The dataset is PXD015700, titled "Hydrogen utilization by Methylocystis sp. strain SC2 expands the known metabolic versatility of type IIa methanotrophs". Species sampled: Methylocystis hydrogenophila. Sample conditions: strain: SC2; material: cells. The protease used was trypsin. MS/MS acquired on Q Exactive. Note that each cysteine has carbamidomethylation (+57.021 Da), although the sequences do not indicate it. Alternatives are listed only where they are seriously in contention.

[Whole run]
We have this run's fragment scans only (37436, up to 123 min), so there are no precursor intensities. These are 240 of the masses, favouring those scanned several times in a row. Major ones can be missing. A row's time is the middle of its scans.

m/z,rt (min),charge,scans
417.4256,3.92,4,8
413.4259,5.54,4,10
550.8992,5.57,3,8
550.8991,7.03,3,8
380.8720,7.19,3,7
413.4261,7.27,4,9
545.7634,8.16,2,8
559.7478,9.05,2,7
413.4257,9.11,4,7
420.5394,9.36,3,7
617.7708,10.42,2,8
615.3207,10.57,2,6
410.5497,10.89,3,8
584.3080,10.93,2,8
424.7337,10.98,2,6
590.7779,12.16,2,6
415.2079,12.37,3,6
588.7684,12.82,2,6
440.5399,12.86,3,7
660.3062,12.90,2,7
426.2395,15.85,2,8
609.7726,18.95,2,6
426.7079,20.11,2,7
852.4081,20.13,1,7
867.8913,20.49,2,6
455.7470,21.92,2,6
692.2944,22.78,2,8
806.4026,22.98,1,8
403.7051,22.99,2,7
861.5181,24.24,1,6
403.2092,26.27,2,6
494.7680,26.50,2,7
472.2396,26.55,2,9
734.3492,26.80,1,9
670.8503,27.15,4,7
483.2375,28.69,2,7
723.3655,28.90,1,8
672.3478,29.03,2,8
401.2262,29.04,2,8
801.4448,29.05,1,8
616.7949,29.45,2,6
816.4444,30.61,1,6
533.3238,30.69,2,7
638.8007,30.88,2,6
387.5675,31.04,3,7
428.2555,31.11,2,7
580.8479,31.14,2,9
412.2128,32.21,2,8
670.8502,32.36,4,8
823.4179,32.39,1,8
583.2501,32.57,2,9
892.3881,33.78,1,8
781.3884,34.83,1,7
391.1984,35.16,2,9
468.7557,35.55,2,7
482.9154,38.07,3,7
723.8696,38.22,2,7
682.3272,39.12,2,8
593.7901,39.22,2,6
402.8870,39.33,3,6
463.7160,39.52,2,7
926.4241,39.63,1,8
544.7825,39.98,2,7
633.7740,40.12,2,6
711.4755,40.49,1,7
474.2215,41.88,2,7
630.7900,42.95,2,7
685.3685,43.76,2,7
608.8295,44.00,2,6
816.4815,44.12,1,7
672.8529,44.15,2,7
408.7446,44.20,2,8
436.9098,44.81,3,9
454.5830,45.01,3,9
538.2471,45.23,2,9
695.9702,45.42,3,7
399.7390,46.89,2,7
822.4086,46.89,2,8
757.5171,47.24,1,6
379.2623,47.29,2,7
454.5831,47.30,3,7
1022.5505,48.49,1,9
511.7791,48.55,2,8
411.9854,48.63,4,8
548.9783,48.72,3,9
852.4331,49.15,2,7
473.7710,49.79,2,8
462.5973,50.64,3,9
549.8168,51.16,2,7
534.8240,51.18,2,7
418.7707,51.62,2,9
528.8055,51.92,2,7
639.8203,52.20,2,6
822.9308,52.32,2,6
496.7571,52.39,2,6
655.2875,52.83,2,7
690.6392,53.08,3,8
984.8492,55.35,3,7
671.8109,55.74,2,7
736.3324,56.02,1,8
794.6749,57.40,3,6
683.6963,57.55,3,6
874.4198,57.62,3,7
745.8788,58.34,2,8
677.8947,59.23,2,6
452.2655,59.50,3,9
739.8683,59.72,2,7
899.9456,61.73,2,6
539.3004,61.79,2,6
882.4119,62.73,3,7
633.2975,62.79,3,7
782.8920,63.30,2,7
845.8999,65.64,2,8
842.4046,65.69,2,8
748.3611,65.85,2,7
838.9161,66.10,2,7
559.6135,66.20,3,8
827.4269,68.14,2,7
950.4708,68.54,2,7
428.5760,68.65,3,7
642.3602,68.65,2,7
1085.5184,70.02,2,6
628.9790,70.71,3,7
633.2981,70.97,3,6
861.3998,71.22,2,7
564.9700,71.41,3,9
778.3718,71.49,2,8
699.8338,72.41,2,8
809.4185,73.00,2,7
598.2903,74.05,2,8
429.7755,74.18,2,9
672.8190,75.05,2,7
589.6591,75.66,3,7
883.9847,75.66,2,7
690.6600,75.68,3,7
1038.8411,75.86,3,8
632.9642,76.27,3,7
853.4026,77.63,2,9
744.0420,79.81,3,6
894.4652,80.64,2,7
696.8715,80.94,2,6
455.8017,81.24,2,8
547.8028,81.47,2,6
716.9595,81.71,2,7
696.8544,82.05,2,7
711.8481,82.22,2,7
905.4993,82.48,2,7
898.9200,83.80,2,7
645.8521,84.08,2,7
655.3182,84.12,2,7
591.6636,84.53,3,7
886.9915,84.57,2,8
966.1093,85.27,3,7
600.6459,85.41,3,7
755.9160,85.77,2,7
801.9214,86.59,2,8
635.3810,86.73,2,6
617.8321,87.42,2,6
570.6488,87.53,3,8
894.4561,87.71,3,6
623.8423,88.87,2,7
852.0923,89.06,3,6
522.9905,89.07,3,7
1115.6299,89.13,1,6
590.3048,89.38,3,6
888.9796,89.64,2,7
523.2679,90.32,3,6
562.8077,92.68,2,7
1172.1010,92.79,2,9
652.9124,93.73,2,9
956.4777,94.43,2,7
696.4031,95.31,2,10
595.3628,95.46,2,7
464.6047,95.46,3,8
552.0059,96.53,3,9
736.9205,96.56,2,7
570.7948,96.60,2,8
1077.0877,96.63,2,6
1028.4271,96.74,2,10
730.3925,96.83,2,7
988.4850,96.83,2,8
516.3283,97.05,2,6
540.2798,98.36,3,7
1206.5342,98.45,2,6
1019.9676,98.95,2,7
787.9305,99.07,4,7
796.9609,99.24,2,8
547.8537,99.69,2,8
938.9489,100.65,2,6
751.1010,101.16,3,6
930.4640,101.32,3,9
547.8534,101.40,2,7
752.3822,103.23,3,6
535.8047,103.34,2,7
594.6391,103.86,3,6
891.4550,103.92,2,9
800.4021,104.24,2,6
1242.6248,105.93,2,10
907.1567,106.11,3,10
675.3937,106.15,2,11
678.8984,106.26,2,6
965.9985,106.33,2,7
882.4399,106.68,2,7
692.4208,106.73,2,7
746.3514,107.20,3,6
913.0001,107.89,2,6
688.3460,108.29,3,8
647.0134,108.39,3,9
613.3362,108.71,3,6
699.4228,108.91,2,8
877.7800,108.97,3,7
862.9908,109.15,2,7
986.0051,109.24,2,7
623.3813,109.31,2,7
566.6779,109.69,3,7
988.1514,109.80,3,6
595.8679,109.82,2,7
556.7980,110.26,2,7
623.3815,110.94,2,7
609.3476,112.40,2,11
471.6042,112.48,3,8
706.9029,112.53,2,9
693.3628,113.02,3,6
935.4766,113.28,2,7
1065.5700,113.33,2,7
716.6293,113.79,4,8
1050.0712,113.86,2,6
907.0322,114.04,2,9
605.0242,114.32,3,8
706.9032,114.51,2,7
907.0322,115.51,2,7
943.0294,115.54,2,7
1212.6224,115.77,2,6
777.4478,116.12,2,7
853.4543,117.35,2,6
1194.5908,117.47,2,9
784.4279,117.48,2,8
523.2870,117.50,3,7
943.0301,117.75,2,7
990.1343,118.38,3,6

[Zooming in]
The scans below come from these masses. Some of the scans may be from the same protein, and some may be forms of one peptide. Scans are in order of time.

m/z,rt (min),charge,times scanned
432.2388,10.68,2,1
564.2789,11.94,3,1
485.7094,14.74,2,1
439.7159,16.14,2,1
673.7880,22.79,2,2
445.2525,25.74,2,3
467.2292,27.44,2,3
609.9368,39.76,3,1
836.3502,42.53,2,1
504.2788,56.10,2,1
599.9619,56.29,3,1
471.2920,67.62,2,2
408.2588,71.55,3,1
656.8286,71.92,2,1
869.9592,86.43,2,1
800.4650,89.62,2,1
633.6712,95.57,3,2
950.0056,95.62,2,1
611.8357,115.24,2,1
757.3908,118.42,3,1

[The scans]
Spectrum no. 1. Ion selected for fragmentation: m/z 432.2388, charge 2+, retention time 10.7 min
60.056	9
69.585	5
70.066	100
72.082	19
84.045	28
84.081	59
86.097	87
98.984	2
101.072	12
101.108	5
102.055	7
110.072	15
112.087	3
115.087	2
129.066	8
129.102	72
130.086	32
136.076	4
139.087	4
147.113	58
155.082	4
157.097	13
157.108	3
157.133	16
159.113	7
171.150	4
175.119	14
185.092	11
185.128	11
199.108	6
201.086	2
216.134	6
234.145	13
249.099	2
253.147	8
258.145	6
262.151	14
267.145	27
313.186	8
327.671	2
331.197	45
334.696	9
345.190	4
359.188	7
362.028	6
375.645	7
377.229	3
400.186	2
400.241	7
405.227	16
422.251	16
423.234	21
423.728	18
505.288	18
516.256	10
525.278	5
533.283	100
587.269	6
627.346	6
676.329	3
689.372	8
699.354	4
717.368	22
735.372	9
Labelled peaks: y1 +K at 147.11 | y2 +S at 234.15 | y3 +P at 331.20 | b3 +RTF at 405.23 | b4 +Q at 533.28 | b4++ at 267.15 | b6 +PS at 717.37 | b6++ at 359.19 | y1-H2O at 129.10 | y1-NH3 at 130.09 | y2-H2O at 216.13 | y3-H2O at 313.19 | b4-NH3 at 516.26 | b6-H2O at 699.35 | a3 at 377.23 | a4 at 505.29 | a6 at 689.37 | precursor-H2O++ at 423.23 | precursor-NH3++ at 423.73 | internal-PS-CO at 157.10 | internal-PS at 185.09 | immonium P at 70.07 | immonium Q-NH3 at 84.05 | immonium K-NH3 at 84.08 | immonium Q at 101.07 | immonium K at 101.11 | immonium R-NH3 at 112.09
Plausible peptides: {"RTFQPSK": 0.90}

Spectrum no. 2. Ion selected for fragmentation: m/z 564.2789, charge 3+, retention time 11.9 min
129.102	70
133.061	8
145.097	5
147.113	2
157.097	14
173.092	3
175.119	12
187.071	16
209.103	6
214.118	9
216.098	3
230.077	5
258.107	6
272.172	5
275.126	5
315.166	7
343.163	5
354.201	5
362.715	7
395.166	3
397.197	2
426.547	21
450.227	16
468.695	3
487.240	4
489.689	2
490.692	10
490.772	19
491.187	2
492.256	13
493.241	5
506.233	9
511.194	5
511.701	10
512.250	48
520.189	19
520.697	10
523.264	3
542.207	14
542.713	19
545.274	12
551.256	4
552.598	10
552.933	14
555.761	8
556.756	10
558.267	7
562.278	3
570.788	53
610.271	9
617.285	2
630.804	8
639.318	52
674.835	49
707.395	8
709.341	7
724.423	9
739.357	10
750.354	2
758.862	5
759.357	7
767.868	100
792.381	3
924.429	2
Labelled peaks: none made
Plausible peptides: unknown

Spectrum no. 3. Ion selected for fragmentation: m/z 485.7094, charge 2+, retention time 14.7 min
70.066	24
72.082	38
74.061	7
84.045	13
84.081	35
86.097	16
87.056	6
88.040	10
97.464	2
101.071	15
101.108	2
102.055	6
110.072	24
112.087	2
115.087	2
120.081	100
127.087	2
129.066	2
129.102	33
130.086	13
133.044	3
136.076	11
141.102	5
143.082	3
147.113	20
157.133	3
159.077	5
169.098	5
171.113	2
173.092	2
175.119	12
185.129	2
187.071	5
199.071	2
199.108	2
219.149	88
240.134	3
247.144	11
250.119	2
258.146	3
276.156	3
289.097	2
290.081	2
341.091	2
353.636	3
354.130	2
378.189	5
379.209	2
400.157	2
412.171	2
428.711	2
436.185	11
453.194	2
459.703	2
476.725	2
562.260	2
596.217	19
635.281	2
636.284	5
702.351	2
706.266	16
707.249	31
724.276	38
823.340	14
Labelled peaks: y1 +K at 147.11 | y2 +E at 276.16 | y3 +C at 436.19 | y4 +C at 596.22 | y5 +Q at 724.28 | y6 +V at 823.34 | y6++ at 412.17 | b2 +FV at 247.14 | y1-H2O at 129.10 | y1-NH3 at 130.09 | y2-H2O at 258.15 | y5-H2O at 706.27 | y5-NH3 at 707.25 | y5-H2O++ at 353.64 | y5-NH3++ at 354.13 | a2 at 219.15 | internal-QC at 289.10 | internal-CE at 290.08 | immonium V at 72.08 | immonium E-H2O at 84.05 | immonium K-NH3 at 84.08 | immonium Q at 101.07 | immonium K at 101.11 | immonium E at 102.06 | immonium F at 120.08 | immonium C(cam) at 133.04
Plausible peptides: {"FVQCCEK": 0.99}

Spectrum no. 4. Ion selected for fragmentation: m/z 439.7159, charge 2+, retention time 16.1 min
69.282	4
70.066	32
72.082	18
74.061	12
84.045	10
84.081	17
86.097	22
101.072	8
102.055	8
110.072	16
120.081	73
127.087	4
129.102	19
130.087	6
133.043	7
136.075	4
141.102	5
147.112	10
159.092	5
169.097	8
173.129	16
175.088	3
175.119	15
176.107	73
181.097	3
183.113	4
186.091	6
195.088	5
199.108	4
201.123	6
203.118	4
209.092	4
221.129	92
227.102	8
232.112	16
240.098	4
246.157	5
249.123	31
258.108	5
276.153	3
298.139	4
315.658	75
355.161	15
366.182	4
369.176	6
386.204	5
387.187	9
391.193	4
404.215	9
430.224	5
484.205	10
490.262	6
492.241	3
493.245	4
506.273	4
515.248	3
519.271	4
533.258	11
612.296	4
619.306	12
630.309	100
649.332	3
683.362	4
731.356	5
Labelled peaks: y1 +K at 147.11 | y2 +E at 276.15 | y3 +Q at 404.22 | y4 +E at 533.26 | y5 +P at 630.31 | y5++ at 315.66 | y6 +T at 731.36 | y6++ at 366.18 | b2 +FT at 249.12 | y1-H2O at 129.10 | y1-NH3 at 130.09 | y3-H2O at 386.20 | y3-NH3 at 387.19 | y4-H2O at 515.25 | y5-H2O at 612.30 | a2 at 221.13 | internal-TP-H2O at 181.10 | internal-TP at 199.11 | internal-PE-H2O at 209.09 | internal-PE at 227.10 | internal-EQ-H2O at 240.10 | internal-EQ at 258.11 | internal-PEQ at 355.16 | internal-PEQE at 484.21 | immonium P at 70.07 | immonium T at 74.06 | immonium E-H2O at 84.05 | immonium K-NH3 at 84.08 | immonium Q at 101.07 | immonium E at 102.06 | immonium F at 120.08
Plausible peptides: {"FTPEQEK": 0.99}

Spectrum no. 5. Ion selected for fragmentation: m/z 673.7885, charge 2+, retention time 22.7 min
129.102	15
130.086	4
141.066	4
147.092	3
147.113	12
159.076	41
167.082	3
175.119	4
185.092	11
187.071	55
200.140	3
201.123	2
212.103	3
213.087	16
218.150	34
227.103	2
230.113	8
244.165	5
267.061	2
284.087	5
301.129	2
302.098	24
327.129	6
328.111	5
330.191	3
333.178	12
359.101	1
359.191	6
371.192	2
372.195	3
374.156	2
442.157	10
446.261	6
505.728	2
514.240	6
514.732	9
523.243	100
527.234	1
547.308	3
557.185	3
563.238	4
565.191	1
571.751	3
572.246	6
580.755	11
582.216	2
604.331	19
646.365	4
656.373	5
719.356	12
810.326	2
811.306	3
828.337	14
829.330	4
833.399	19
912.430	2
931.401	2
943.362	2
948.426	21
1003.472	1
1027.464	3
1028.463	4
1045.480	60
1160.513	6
Labelled peaks: y1 +K at 147.11 | y2 +A at 218.15 | y3 +D at 333.18 | y4 +L at 446.26 | y5 +T at 547.31 | y6 +G at 604.33 | y7 +D at 719.36 | y8 +N at 833.40 | y9 +D at 948.43 | y10 +P at 1045.48 | y10++ at 523.24 | y11 +D at 1160.51 | y11++ at 580.76 | b2 +DA at 187.07 | b3 +D at 302.10 | y1-H2O at 129.10 | y1-NH3 at 130.09 | y2-H2O at 200.14 | y2-NH3 at 201.12 | y9-NH3 at 931.40 | y10-H2O at 1027.46 | y10-H2O++ at 514.24 | y10-NH3++ at 514.73 | y11-H2O++ at 571.75 | y11-NH3++ at 572.25 | b3-H2O at 284.09 | a2 at 159.08 | internal-DP-CO at 185.09 | internal-DP at 213.09 | internal-PDN at 327.13 | internal-DPD at 328.11 | internal-DPDN at 442.16 | y10-H2O isotope at 1028.46
Plausible peptides: {"DADPDNDGTLDAK": 0.99}

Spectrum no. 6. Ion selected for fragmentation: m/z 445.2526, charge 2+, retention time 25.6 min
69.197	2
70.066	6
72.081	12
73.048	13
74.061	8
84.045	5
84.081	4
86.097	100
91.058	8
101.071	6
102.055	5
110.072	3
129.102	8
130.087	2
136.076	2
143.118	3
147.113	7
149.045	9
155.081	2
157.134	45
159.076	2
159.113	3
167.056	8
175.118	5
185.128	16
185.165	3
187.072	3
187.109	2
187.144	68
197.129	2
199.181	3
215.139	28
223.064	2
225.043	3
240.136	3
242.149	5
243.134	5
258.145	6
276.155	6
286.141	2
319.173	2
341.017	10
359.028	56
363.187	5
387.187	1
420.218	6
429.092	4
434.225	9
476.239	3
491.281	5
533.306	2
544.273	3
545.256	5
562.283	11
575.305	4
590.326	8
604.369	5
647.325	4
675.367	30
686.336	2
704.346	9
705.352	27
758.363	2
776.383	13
Labelled peaks: none made
Plausible peptides: no reliable match

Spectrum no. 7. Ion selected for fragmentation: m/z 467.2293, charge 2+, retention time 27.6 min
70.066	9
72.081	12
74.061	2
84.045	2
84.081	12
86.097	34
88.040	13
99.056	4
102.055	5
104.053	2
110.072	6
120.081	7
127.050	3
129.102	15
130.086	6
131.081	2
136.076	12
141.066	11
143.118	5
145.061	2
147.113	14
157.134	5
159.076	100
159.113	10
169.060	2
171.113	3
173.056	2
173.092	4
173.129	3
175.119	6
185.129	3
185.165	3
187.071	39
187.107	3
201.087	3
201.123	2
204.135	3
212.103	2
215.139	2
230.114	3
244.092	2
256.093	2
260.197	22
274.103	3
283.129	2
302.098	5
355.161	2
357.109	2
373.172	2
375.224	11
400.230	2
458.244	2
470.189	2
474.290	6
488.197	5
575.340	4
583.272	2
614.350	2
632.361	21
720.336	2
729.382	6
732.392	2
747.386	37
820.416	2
Labelled peaks: y1 +K at 147.11 | y2 +L at 260.20 | y3 +D at 375.22 | y4 +V at 474.29 | y5 +T at 575.34 | y6 +G at 632.36 | y7 +D at 747.39 | b2 +DA at 187.07 | b3 +D at 302.10 | y1-H2O at 129.10 | y1-NH3 at 130.09 | y6-H2O at 614.35 | y7-H2O at 729.38 | b2-H2O at 169.06 | a1 at 88.04 | a2 at 159.08 | a3 at 274.10 | internal-DG-CO at 145.06 | internal-DG at 173.06 | internal-TV-CO at 173.13 | internal-TV at 201.12 | internal-ADG at 244.09 | internal-DGTV at 373.17 | immonium V at 72.08 | immonium T at 74.06 | immonium K-NH3 at 84.08 | immonium L/I at 86.10
Plausible peptides: {"DADGTVDLK": 0.99}

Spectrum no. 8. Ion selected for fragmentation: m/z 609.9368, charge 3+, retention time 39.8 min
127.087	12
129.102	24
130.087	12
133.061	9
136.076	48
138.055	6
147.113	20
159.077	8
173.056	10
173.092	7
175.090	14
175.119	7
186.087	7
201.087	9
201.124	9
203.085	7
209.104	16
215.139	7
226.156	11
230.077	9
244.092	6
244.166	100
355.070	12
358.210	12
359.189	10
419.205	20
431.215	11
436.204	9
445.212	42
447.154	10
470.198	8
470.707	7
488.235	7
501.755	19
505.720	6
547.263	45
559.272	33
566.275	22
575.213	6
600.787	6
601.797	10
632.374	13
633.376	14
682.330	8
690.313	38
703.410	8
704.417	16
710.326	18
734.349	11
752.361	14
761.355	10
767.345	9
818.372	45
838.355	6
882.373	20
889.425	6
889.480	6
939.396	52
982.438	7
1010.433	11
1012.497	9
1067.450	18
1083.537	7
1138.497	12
Labelled peaks: y1 +K at 147.11 | y2 +P at 244.17 | y3 +D at 359.19 | y4 +E at 488.24 | y5 +A at 559.27 | y6 +M at 690.31 | y7 +A at 761.36 | y8 +G at 818.37 | y9++ +A at 445.21 | b3 +RFD at 419.21 | b4 +Q at 547.26 | b5 +Y at 710.33 | b6 +G at 767.35 | b7 +D at 882.37 | b8 +G at 939.40 | b8++ at 470.20 | b9 +A at 1010.43 | b9++ at 505.72 | b10 +G at 1067.45 | b11 +A at 1138.50 | y1-H2O at 129.10 | y1-NH3 at 130.09 | y2-H2O at 226.16 | y9-H2O++ at 436.20 | a5 at 682.33 | a9 at 982.44 | internal-GD at 173.06 | internal-AE-CO at 173.09 | internal-AM-CO at 175.09 | internal-GAG at 186.09 | internal-AE at 201.09 | internal-AM at 203.09 | internal-GDG at 230.08 | internal-DQ at 244.09 | internal-MAED at 447.15 | immonium Y at 136.08
Plausible peptides: {"RFDQYGDGAGAMAEDPK": 0.99}

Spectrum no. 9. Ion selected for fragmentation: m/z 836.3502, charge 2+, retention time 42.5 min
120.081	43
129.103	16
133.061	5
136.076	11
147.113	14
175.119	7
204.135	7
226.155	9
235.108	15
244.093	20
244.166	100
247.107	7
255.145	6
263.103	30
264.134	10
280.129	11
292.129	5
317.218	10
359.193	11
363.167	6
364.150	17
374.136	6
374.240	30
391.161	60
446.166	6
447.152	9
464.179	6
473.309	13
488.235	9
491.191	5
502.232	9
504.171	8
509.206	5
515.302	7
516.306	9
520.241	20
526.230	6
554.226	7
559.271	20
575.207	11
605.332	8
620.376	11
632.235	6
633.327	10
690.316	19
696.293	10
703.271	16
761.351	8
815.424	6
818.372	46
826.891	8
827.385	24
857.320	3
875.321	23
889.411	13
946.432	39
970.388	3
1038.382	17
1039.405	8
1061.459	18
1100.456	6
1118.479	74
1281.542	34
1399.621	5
Against scan 8, this peptide measures about 156.10 Da lighter. The peaks in common include scan 8's y1, y2, y3, y4, y5, y6, y7 and y8. Moved by the same mass: that scan's b3 to 263.10 (b2 here), b4 to 391.16 (b3 here), b5 to 554.23 (b4 here).
Labelled peaks: y1 +K at 147.11 | y2 +P at 244.17 | y3 +D at 359.19 | y4 +E at 488.24 | y5 +A at 559.27 | y6 +M at 690.32 | y7 +A at 761.35 | y8 +G at 818.37 | y9 +A at 889.41 | y10 +G at 946.43 | y11 +D at 1061.46 | y12 +G at 1118.48 | y13 +Y at 1281.54 | b2 +FD at 263.10 | b3 +Q at 391.16 | b4 +Y at 554.23 | y1-H2O at 129.10 | y2-H2O at 226.16 | y14-H2O++ at 696.29 | b3-NH3 at 374.14 | a2 at 235.11 | a3 at 363.17 | a4 at 526.23 | internal-DQ at 244.09 | internal-QY-CO at 264.13 | internal-QY at 292.13 | internal-MAED at 447.15 | internal-DQYG at 464.18 | immonium F at 120.08 | immonium Y at 136.08
Plausible peptides: {"FDQYGDGAGAMAEDPK": 0.99}

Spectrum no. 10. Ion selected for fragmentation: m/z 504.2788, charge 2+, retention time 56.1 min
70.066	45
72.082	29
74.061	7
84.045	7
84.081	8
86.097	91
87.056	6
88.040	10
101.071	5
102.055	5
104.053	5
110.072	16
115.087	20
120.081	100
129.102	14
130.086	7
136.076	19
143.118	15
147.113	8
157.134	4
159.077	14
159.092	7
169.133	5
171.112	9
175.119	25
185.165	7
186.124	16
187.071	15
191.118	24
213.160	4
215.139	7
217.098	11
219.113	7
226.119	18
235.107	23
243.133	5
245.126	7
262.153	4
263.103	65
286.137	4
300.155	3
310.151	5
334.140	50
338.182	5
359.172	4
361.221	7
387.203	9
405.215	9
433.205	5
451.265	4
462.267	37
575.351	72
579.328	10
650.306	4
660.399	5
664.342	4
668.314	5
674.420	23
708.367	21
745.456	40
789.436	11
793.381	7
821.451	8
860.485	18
Labelled peaks: y1 +R at 175.12 | y2 +S at 262.15 | y3 +V at 361.22 | y4 +T at 462.27 | y5 +I at 575.35 | y6 +V at 674.42 | y7 +A at 745.46 | y8 +D at 860.49 | b2 +FD at 263.10 | b3 +A at 334.14 | b4 +V at 433.21 | y2-NH3 at 245.13 | a2 at 235.11 | a4 at 405.22 | internal-AV-CO at 143.12 | internal-DA-CO at 159.08 | internal-AV at 171.11 | internal-VI-CO at 185.17 | internal-DA at 187.07 | internal-VI at 213.16 | internal-IT at 215.14 | immonium V at 72.08 | immonium T at 74.06 | immonium L/I at 86.10 | immonium D at 88.04 | immonium F at 120.08
Plausible peptides: {"FDAVITVSR": 0.99}

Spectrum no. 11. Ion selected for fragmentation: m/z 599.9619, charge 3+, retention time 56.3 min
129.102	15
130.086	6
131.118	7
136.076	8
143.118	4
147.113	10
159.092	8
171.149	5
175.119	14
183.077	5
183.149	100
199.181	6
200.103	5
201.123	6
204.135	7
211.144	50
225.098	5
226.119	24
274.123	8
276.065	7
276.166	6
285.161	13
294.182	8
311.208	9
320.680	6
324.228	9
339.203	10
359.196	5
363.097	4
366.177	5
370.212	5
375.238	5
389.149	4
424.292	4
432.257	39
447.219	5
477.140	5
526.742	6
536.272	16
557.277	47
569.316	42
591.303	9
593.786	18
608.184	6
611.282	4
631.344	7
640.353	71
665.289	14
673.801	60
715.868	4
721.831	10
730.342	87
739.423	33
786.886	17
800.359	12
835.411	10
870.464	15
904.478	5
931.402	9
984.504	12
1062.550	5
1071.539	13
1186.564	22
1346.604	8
Labelled peaks: y1 +R at 175.12 | y2 +T at 276.17 | y3 +V at 375.24 | y4 +G at 432.26 | y5 +H at 569.32 | y5++ at 285.16 | y6 +A at 640.35 | y6++ at 320.68 | y7 +V at 739.42 | y7++ at 370.21 | y8 +M at 870.46 | y9 +N at 984.50 | y10 +S at 1071.54 | y10++ at 536.27 | y11 +D at 1186.56 | y11++ at 593.79 | y12 +C at 1346.60 | y12++ at 673.80 | y13++ +L at 730.34 | y14++ +I at 786.89 | y15++ +P at 835.41 | y15+++ at 557.28 | b3 +GAP at 226.12 | b4 +I at 339.20 | y12-NH3++ at 665.29 | y13-NH3++ at 721.83 | a4 at 311.21 | internal-PI-CO at 183.15 | internal-VT at 201.12 | internal-PI at 211.14 | internal-LC at 274.12 | internal-CD at 276.07 | internal-PIL at 324.23 | internal-CDS at 363.10 | internal-LCD at 389.15 | internal-CDSN at 477.14
Plausible peptides: {"GAPILCDSNMVAHGVTR": 0.99}

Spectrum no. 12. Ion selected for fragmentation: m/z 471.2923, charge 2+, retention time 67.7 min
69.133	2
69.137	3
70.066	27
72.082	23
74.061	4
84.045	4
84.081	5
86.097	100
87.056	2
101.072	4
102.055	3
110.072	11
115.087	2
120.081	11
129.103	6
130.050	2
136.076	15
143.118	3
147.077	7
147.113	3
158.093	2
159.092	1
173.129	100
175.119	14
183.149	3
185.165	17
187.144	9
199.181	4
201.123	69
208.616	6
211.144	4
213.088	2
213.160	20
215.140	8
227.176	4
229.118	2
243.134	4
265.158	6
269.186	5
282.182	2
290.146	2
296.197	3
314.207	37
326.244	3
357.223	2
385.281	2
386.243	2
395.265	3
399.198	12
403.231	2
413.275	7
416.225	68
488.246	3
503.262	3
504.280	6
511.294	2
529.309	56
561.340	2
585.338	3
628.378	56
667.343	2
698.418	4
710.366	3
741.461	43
Labelled peaks: y1 +R at 175.12 | y4 +PGS at 416.23 | y4++ at 208.62 | y5 +L at 529.31 | y5++ at 265.16 | y6 +V at 628.38 | y7 +L at 741.46 | b2 +SL at 201.12 | b3 +L at 314.21 | b4 +V at 413.28 | y1-NH3 at 158.09 | y4-NH3 at 399.20 | y5-H2O at 511.29 | b3-H2O at 296.20 | b4-H2O at 395.27 | a2 at 173.13 | a4 at 385.28 | internal-LP-CO at 183.15 | internal-LV-CO at 185.17 | internal-LL-CO at 199.18 | internal-LP at 211.14 | internal-LV at 213.16 | internal-LL at 227.18 | internal-LLV at 326.24 | immonium P at 70.07 | immonium V at 72.08 | immonium L/I at 86.10
Plausible peptides: {"SLLVLPGSR": 0.99}

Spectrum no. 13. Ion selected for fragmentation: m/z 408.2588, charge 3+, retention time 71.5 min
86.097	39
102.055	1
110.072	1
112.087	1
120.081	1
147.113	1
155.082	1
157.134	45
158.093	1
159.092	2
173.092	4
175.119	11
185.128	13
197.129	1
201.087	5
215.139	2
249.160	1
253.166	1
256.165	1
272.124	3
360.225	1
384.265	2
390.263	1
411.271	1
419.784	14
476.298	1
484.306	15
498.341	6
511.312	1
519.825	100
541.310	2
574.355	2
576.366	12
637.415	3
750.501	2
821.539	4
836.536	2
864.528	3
Labelled peaks: y1 +R at 175.12 | y4 +PLL at 498.34 | y6++ +LR at 384.27 | y7++ +A at 419.78 | y8++ +E at 484.31 | y9++ +A at 519.83 | y10++ +L at 576.37 | b2 +AL at 185.13 | b3 +A at 256.17 | y1-NH3 at 158.09 | y5-NH3 at 637.42 | y6-NH3 at 750.50 | y7-NH3 at 821.54 | y7-NH3++ at 411.27 | y9-NH3++ at 511.31 | a2 at 157.13 | internal-AE-CO at 173.09 | internal-AE at 201.09 | internal-AEA at 272.12 | immonium L/I at 86.10 | immonium E at 102.06 | immonium R-NH3 at 112.09
Plausible peptides: {"ALAEALRPLLR": 0.99}

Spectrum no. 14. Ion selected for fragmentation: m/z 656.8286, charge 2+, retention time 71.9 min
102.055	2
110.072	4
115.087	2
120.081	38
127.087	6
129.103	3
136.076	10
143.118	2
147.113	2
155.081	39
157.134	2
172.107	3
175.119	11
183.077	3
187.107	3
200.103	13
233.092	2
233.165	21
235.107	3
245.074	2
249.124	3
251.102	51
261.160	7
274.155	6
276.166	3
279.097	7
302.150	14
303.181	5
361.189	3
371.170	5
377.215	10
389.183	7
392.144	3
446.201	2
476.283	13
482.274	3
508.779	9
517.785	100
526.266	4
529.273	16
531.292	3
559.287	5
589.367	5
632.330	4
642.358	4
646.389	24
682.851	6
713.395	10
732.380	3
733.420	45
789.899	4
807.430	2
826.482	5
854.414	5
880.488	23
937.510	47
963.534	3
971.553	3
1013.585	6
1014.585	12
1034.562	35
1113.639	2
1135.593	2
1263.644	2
Labelled peaks: y1 +R at 175.12 | y2 +T at 276.17 | y3 +T at 377.22 | y4 +V at 476.28 | y5 +L at 589.37 | y6 +G at 646.39 | y7 +S at 733.42 | y8 +F at 880.49 | y9 +G at 937.51 | y10 +P at 1034.56 | y10++ at 517.79 | b2 +DY at 279.10 | y10-H2O++ at 508.78 | a2 at 251.10 | internal-PG-CO at 127.09 | internal-PG at 155.08 | internal-FS at 235.11 | internal-PGF at 302.15 | internal-PGFS at 389.18 | internal-PGFSG at 446.20 | internal-PGFSGL at 559.29 | immonium F at 120.08 | immonium Y at 136.08
Plausible peptides: {"DYPGFSGLVTTR": 0.99}

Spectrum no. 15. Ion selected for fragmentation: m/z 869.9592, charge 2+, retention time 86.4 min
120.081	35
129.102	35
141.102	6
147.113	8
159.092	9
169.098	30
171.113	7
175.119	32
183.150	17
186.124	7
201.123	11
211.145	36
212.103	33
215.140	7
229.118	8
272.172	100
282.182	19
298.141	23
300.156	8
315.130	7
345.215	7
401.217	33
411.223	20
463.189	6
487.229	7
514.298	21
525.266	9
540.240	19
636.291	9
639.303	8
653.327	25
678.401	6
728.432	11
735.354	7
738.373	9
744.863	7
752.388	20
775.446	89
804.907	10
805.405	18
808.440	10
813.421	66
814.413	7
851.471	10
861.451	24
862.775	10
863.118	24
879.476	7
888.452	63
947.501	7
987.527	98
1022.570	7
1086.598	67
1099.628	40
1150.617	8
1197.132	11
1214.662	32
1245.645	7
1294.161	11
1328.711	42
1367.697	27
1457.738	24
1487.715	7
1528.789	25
Labelled peaks: y1 +R at 175.12 | y2 +P at 272.17 | y3 +E at 401.22 | y4 +L at 514.30 | y6 +TL at 728.43 | y7 +C at 888.45 | y8 +V at 987.53 | y9 +V at 1086.60 | y10 +Q at 1214.66 | y11 +N at 1328.71 | y12 +E at 1457.74 | y13 +A at 1528.79 | y14++ +P at 813.42 | b2 +LP at 211.15 | b3 +A at 282.18 | b4 +E at 411.22 | b5 +N at 525.27 | b6 +Q at 653.33 | b7 +V at 752.39 | b8 +V at 851.47 | y14-NH3++ at 804.91 | b6-NH3 at 636.29 | a2 at 183.15 | precursor-NH3++ at 861.45 | internal-PA-CO at 141.10 | internal-PA at 169.10 | internal-TL at 215.14 | internal-PAE at 298.14 | internal-AEN at 315.13 | internal-PAENQ at 540.24 | y14-NH3++ isotope at 805.41
Plausible peptides: {"LPAENQVVCTLLEPR": 0.99}

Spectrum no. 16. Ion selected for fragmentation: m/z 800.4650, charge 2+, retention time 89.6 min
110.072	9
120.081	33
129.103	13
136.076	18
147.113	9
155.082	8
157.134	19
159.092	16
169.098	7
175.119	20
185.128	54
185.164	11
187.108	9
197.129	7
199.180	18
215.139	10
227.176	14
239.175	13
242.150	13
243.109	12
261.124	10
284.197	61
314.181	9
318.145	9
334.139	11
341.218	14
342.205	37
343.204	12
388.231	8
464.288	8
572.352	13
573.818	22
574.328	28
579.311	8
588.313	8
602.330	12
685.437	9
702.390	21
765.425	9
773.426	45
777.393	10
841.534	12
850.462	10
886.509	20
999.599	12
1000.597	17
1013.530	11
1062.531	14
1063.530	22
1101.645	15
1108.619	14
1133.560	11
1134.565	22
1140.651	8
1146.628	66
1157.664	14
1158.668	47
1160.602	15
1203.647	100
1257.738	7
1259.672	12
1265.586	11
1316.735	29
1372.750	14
Labelled peaks: none made
Plausible peptides: unidentified

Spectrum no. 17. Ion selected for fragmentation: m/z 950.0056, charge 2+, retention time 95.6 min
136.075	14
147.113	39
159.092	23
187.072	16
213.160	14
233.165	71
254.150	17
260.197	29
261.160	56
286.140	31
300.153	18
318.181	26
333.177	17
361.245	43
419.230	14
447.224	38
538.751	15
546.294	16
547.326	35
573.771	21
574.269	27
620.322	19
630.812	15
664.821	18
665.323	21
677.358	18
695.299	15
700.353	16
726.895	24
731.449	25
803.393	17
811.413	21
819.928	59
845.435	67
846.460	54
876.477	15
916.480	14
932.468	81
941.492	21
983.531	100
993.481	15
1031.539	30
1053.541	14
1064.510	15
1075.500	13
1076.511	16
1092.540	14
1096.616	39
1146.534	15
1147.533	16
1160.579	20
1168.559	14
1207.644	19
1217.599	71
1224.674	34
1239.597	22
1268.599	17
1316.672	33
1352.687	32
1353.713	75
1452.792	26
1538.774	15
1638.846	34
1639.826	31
Labelled peaks: y1 +K at 147.11 | y2 +L at 260.20 | y3 +T at 361.25 | y4 +W at 547.33 | y6 +AL at 731.45 | y7 +D at 846.46 | y8 +H at 983.53 | y9 +I at 1096.62 | y10 +Q at 1224.67 | y11 +E at 1353.71 | y11++ at 677.36 | y12 +V at 1452.79 | y12++ at 726.90 | y14 +GE at 1638.85 | y14++ at 819.93 | y15++ +L at 876.48 | b2 +FL at 261.16 | b3 +G at 318.18 | b4 +E at 447.22 | b5 +V at 546.29 | b7 +EQ at 803.39 | b8 +I at 916.48 | b9 +H at 1053.54 | b10 +D at 1168.56 | b11 +A at 1239.60 | b12 +L at 1352.69 | b13 +W at 1538.77 | b14 +T at 1639.83 | y10-NH3 at 1207.64 | b14-H2O++ at 811.41 | a2 at 233.17 | a4 at 419.23 | precursor-NH3++ at 941.49 | internal-GE at 187.07 | internal-GEV at 286.14 | internal-LGE at 300.15 | immonium W at 159.09
Plausible peptides: {"FLGEVEQIHDALWTLK": 0.99}

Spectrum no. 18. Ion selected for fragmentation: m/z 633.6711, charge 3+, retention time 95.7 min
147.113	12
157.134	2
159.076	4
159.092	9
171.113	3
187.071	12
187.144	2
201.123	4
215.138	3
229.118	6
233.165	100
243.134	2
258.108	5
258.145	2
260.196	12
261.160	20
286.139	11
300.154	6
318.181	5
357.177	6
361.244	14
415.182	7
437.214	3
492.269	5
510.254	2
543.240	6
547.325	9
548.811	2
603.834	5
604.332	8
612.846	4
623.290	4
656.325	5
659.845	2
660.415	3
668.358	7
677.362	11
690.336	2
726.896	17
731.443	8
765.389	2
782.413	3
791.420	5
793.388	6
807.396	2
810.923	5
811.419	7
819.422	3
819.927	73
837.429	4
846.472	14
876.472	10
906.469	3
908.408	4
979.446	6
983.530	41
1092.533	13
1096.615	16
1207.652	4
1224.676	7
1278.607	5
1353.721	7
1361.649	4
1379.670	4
The same neutral mass as scan 17, at another charge and at about the same time. Recurring here: that scan's y8, y9, y10, y11, y11++, y12++, y14++ and y15++.
Labelled peaks: y1 +K at 147.11 | y2 +L at 260.20 | y3 +T at 361.24 | y4 +W at 547.33 | y6 +AL at 731.44 | y7 +D at 846.47 | y8 +H at 983.53 | y8++ at 492.27 | y9 +I at 1096.62 | y9++ at 548.81 | y10 +Q at 1224.68 | y10++ at 612.85 | y11 +E at 1353.72 | y11++ at 677.36 | y12++ +V at 726.90 | y13++ +E at 791.42 | y14++ +G at 819.93 | y15++ +L at 876.47 | b2 +FL at 261.16 | b3 +G at 318.18 | y10-NH3 at 1207.65 | y10-H2O++ at 603.83 | y10-NH3++ at 604.33 | y11-H2O++ at 668.36 | y13-H2O++ at 782.41 | y14-H2O++ at 810.92 | a2 at 233.17 | internal-GE-CO at 159.08 | internal-LG at 171.11 | internal-GE at 187.07 | internal-TL-CO at 187.14 | internal-EV-CO at 201.12 | internal-TL at 215.14 | internal-EV at 229.12 | internal-EQ at 258.11 | internal-GEV at 286.14 | internal-LGE at 300.15 | internal-VEQ at 357.18 | internal-GEVE at 415.18 | internal-IHDA at 437.21 | immonium W at 159.09 | y14-H2O++ isotope at 811.42
Plausible peptides: {"FLGEVEQIHDALWTLK": 0.99}

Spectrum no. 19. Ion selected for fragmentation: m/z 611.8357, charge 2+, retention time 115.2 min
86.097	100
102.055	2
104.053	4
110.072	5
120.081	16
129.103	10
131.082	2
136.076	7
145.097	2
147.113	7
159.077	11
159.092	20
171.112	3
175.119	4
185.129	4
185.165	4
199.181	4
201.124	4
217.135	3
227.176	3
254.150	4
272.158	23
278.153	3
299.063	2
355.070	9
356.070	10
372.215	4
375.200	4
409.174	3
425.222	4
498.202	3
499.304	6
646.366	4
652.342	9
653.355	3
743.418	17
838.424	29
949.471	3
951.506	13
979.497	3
Labelled peaks: y1 +K at 147.11 | y2 +M at 278.15 | y3 +F at 425.22 | y5 +NL at 652.34 | y6 +W at 838.42 | y7 +L at 951.51 | b2 +TG at 159.08 | b3 +L at 272.16 | y1-H2O at 129.10 | b3-H2O at 254.15 | a2 at 131.08 | internal-GL at 171.11 | internal-LL-CO at 199.18 | internal-LL at 227.18 | internal-NLF at 375.20 | immonium L/I at 86.10 | immonium M at 104.05 | immonium F at 120.08 | immonium W at 159.09
Plausible peptides: {"TGLLWNLFMK": 0.99}

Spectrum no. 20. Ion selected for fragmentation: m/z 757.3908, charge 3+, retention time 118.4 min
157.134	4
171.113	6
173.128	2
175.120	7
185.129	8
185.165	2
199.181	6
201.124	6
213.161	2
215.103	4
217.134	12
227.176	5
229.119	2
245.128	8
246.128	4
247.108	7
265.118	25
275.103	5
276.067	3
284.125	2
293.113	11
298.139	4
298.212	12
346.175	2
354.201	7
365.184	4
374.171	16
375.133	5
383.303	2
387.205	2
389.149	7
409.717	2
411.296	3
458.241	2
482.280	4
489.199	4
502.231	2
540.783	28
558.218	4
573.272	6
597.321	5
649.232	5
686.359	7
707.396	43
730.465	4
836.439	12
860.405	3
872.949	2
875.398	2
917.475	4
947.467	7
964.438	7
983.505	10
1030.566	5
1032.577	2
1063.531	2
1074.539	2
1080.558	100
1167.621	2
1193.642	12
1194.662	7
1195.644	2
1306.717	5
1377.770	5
Labelled peaks: none made
Plausible peptides: unassigned

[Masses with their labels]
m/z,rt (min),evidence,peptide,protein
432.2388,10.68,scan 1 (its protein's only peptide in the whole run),RTFQPSK,rpmH (rests on one peptide)
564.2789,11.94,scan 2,unlabelled,-
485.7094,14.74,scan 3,FVQCCEK,HPr family phosphocarrier protein (A0ABX6EJQ5)
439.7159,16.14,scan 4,FTPEQEK,Precorrin-8X methylmutase (A0ABX6EEZ2)
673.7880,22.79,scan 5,DADPDNDGTLDAK,EF-hand domain-containing protein (A0ABX6EKA8)
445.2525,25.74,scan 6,unlabelled,-
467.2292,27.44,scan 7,DADGTVDLK,a variant or close relative of EF-hand domain-containing protein (A0ABX6EKA8)
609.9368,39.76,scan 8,RFDQYGDGAGAMAEDPK,NAD(P)/FAD-dependent oxidoreductase (A0ABX6EJ79)
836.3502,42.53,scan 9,FDQYGDGAGAMAEDPK,NAD(P)/FAD-dependent oxidoreductase (A0ABX6EJ79)
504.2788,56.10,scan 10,FDAVITVSR,HPr family phosphocarrier protein (A0ABX6EJQ5)
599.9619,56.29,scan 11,GAPILCDSNMVAHGVTR,Precorrin-8X methylmutase (A0ABX6EEZ2)
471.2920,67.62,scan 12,SLLVLPGSR,lpxB
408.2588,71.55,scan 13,ALAEALRPLLR,lpxB
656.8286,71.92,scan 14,DYPGFSGLVTTR,NAD(P)/FAD-dependent oxidoreductase (A0ABX6EJ79)
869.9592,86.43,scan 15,LPAENQVVCTLLEPR,Precorrin-8X methylmutase (A0ABX6EEZ2)
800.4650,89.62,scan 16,unlabelled,-
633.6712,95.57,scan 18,FLGEVEQIHDALWTLK,NAD(P)/FAD-dependent oxidoreductase (A0ABX6EJ79)
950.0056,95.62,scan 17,FLGEVEQIHDALWTLK,NAD(P)/FAD-dependent oxidoreductase (A0ABX6EJ79)
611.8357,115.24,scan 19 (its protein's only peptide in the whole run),TGLLWNLFMK,Beta-glucosidase (A0A3G8MDM8) (rests on one peptide)
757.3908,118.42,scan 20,unlabelled,-

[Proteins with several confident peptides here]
- Scans 3 and 10: 2 peptides of HPr family phosphocarrier protein (F7D13_11260, A0ABX6EJQ5, Methylocystis rosea). These scans cover residues 38-53 of its 105 residues.
- Scans 4, 11 and 15: 3 peptides of Precorrin-8X methylmutase (F7D13_03740, A0ABX6EEZ2, Methylocystis rosea). These scans cover residues 31-37, 72-88 and 91-105 of its 210 residues.
- Scans 5 and 7: 2 peptides of EF-hand domain-containing protein (F7D13_14925, A0ABX6EKA8, Methylocystis rosea) or of its close relatives.
- Scans 8, 9, 14, 17 and 18: 4 peptides of NAD(P)/FAD-dependent oxidoreductase (F7D13_11745, A0ABX6EJ79, Methylocystis rosea). These scans cover residues 131-146, 352-368 and 431-442 of its 522 residues.
- Scans 12 and 13: 2 peptides of Lipid-A-disaccharide synthase (lpxB, A0A3G8M4J7, Methylocystis rosea). These scans cover residues 187-195 and 327-337 of its 380 residues.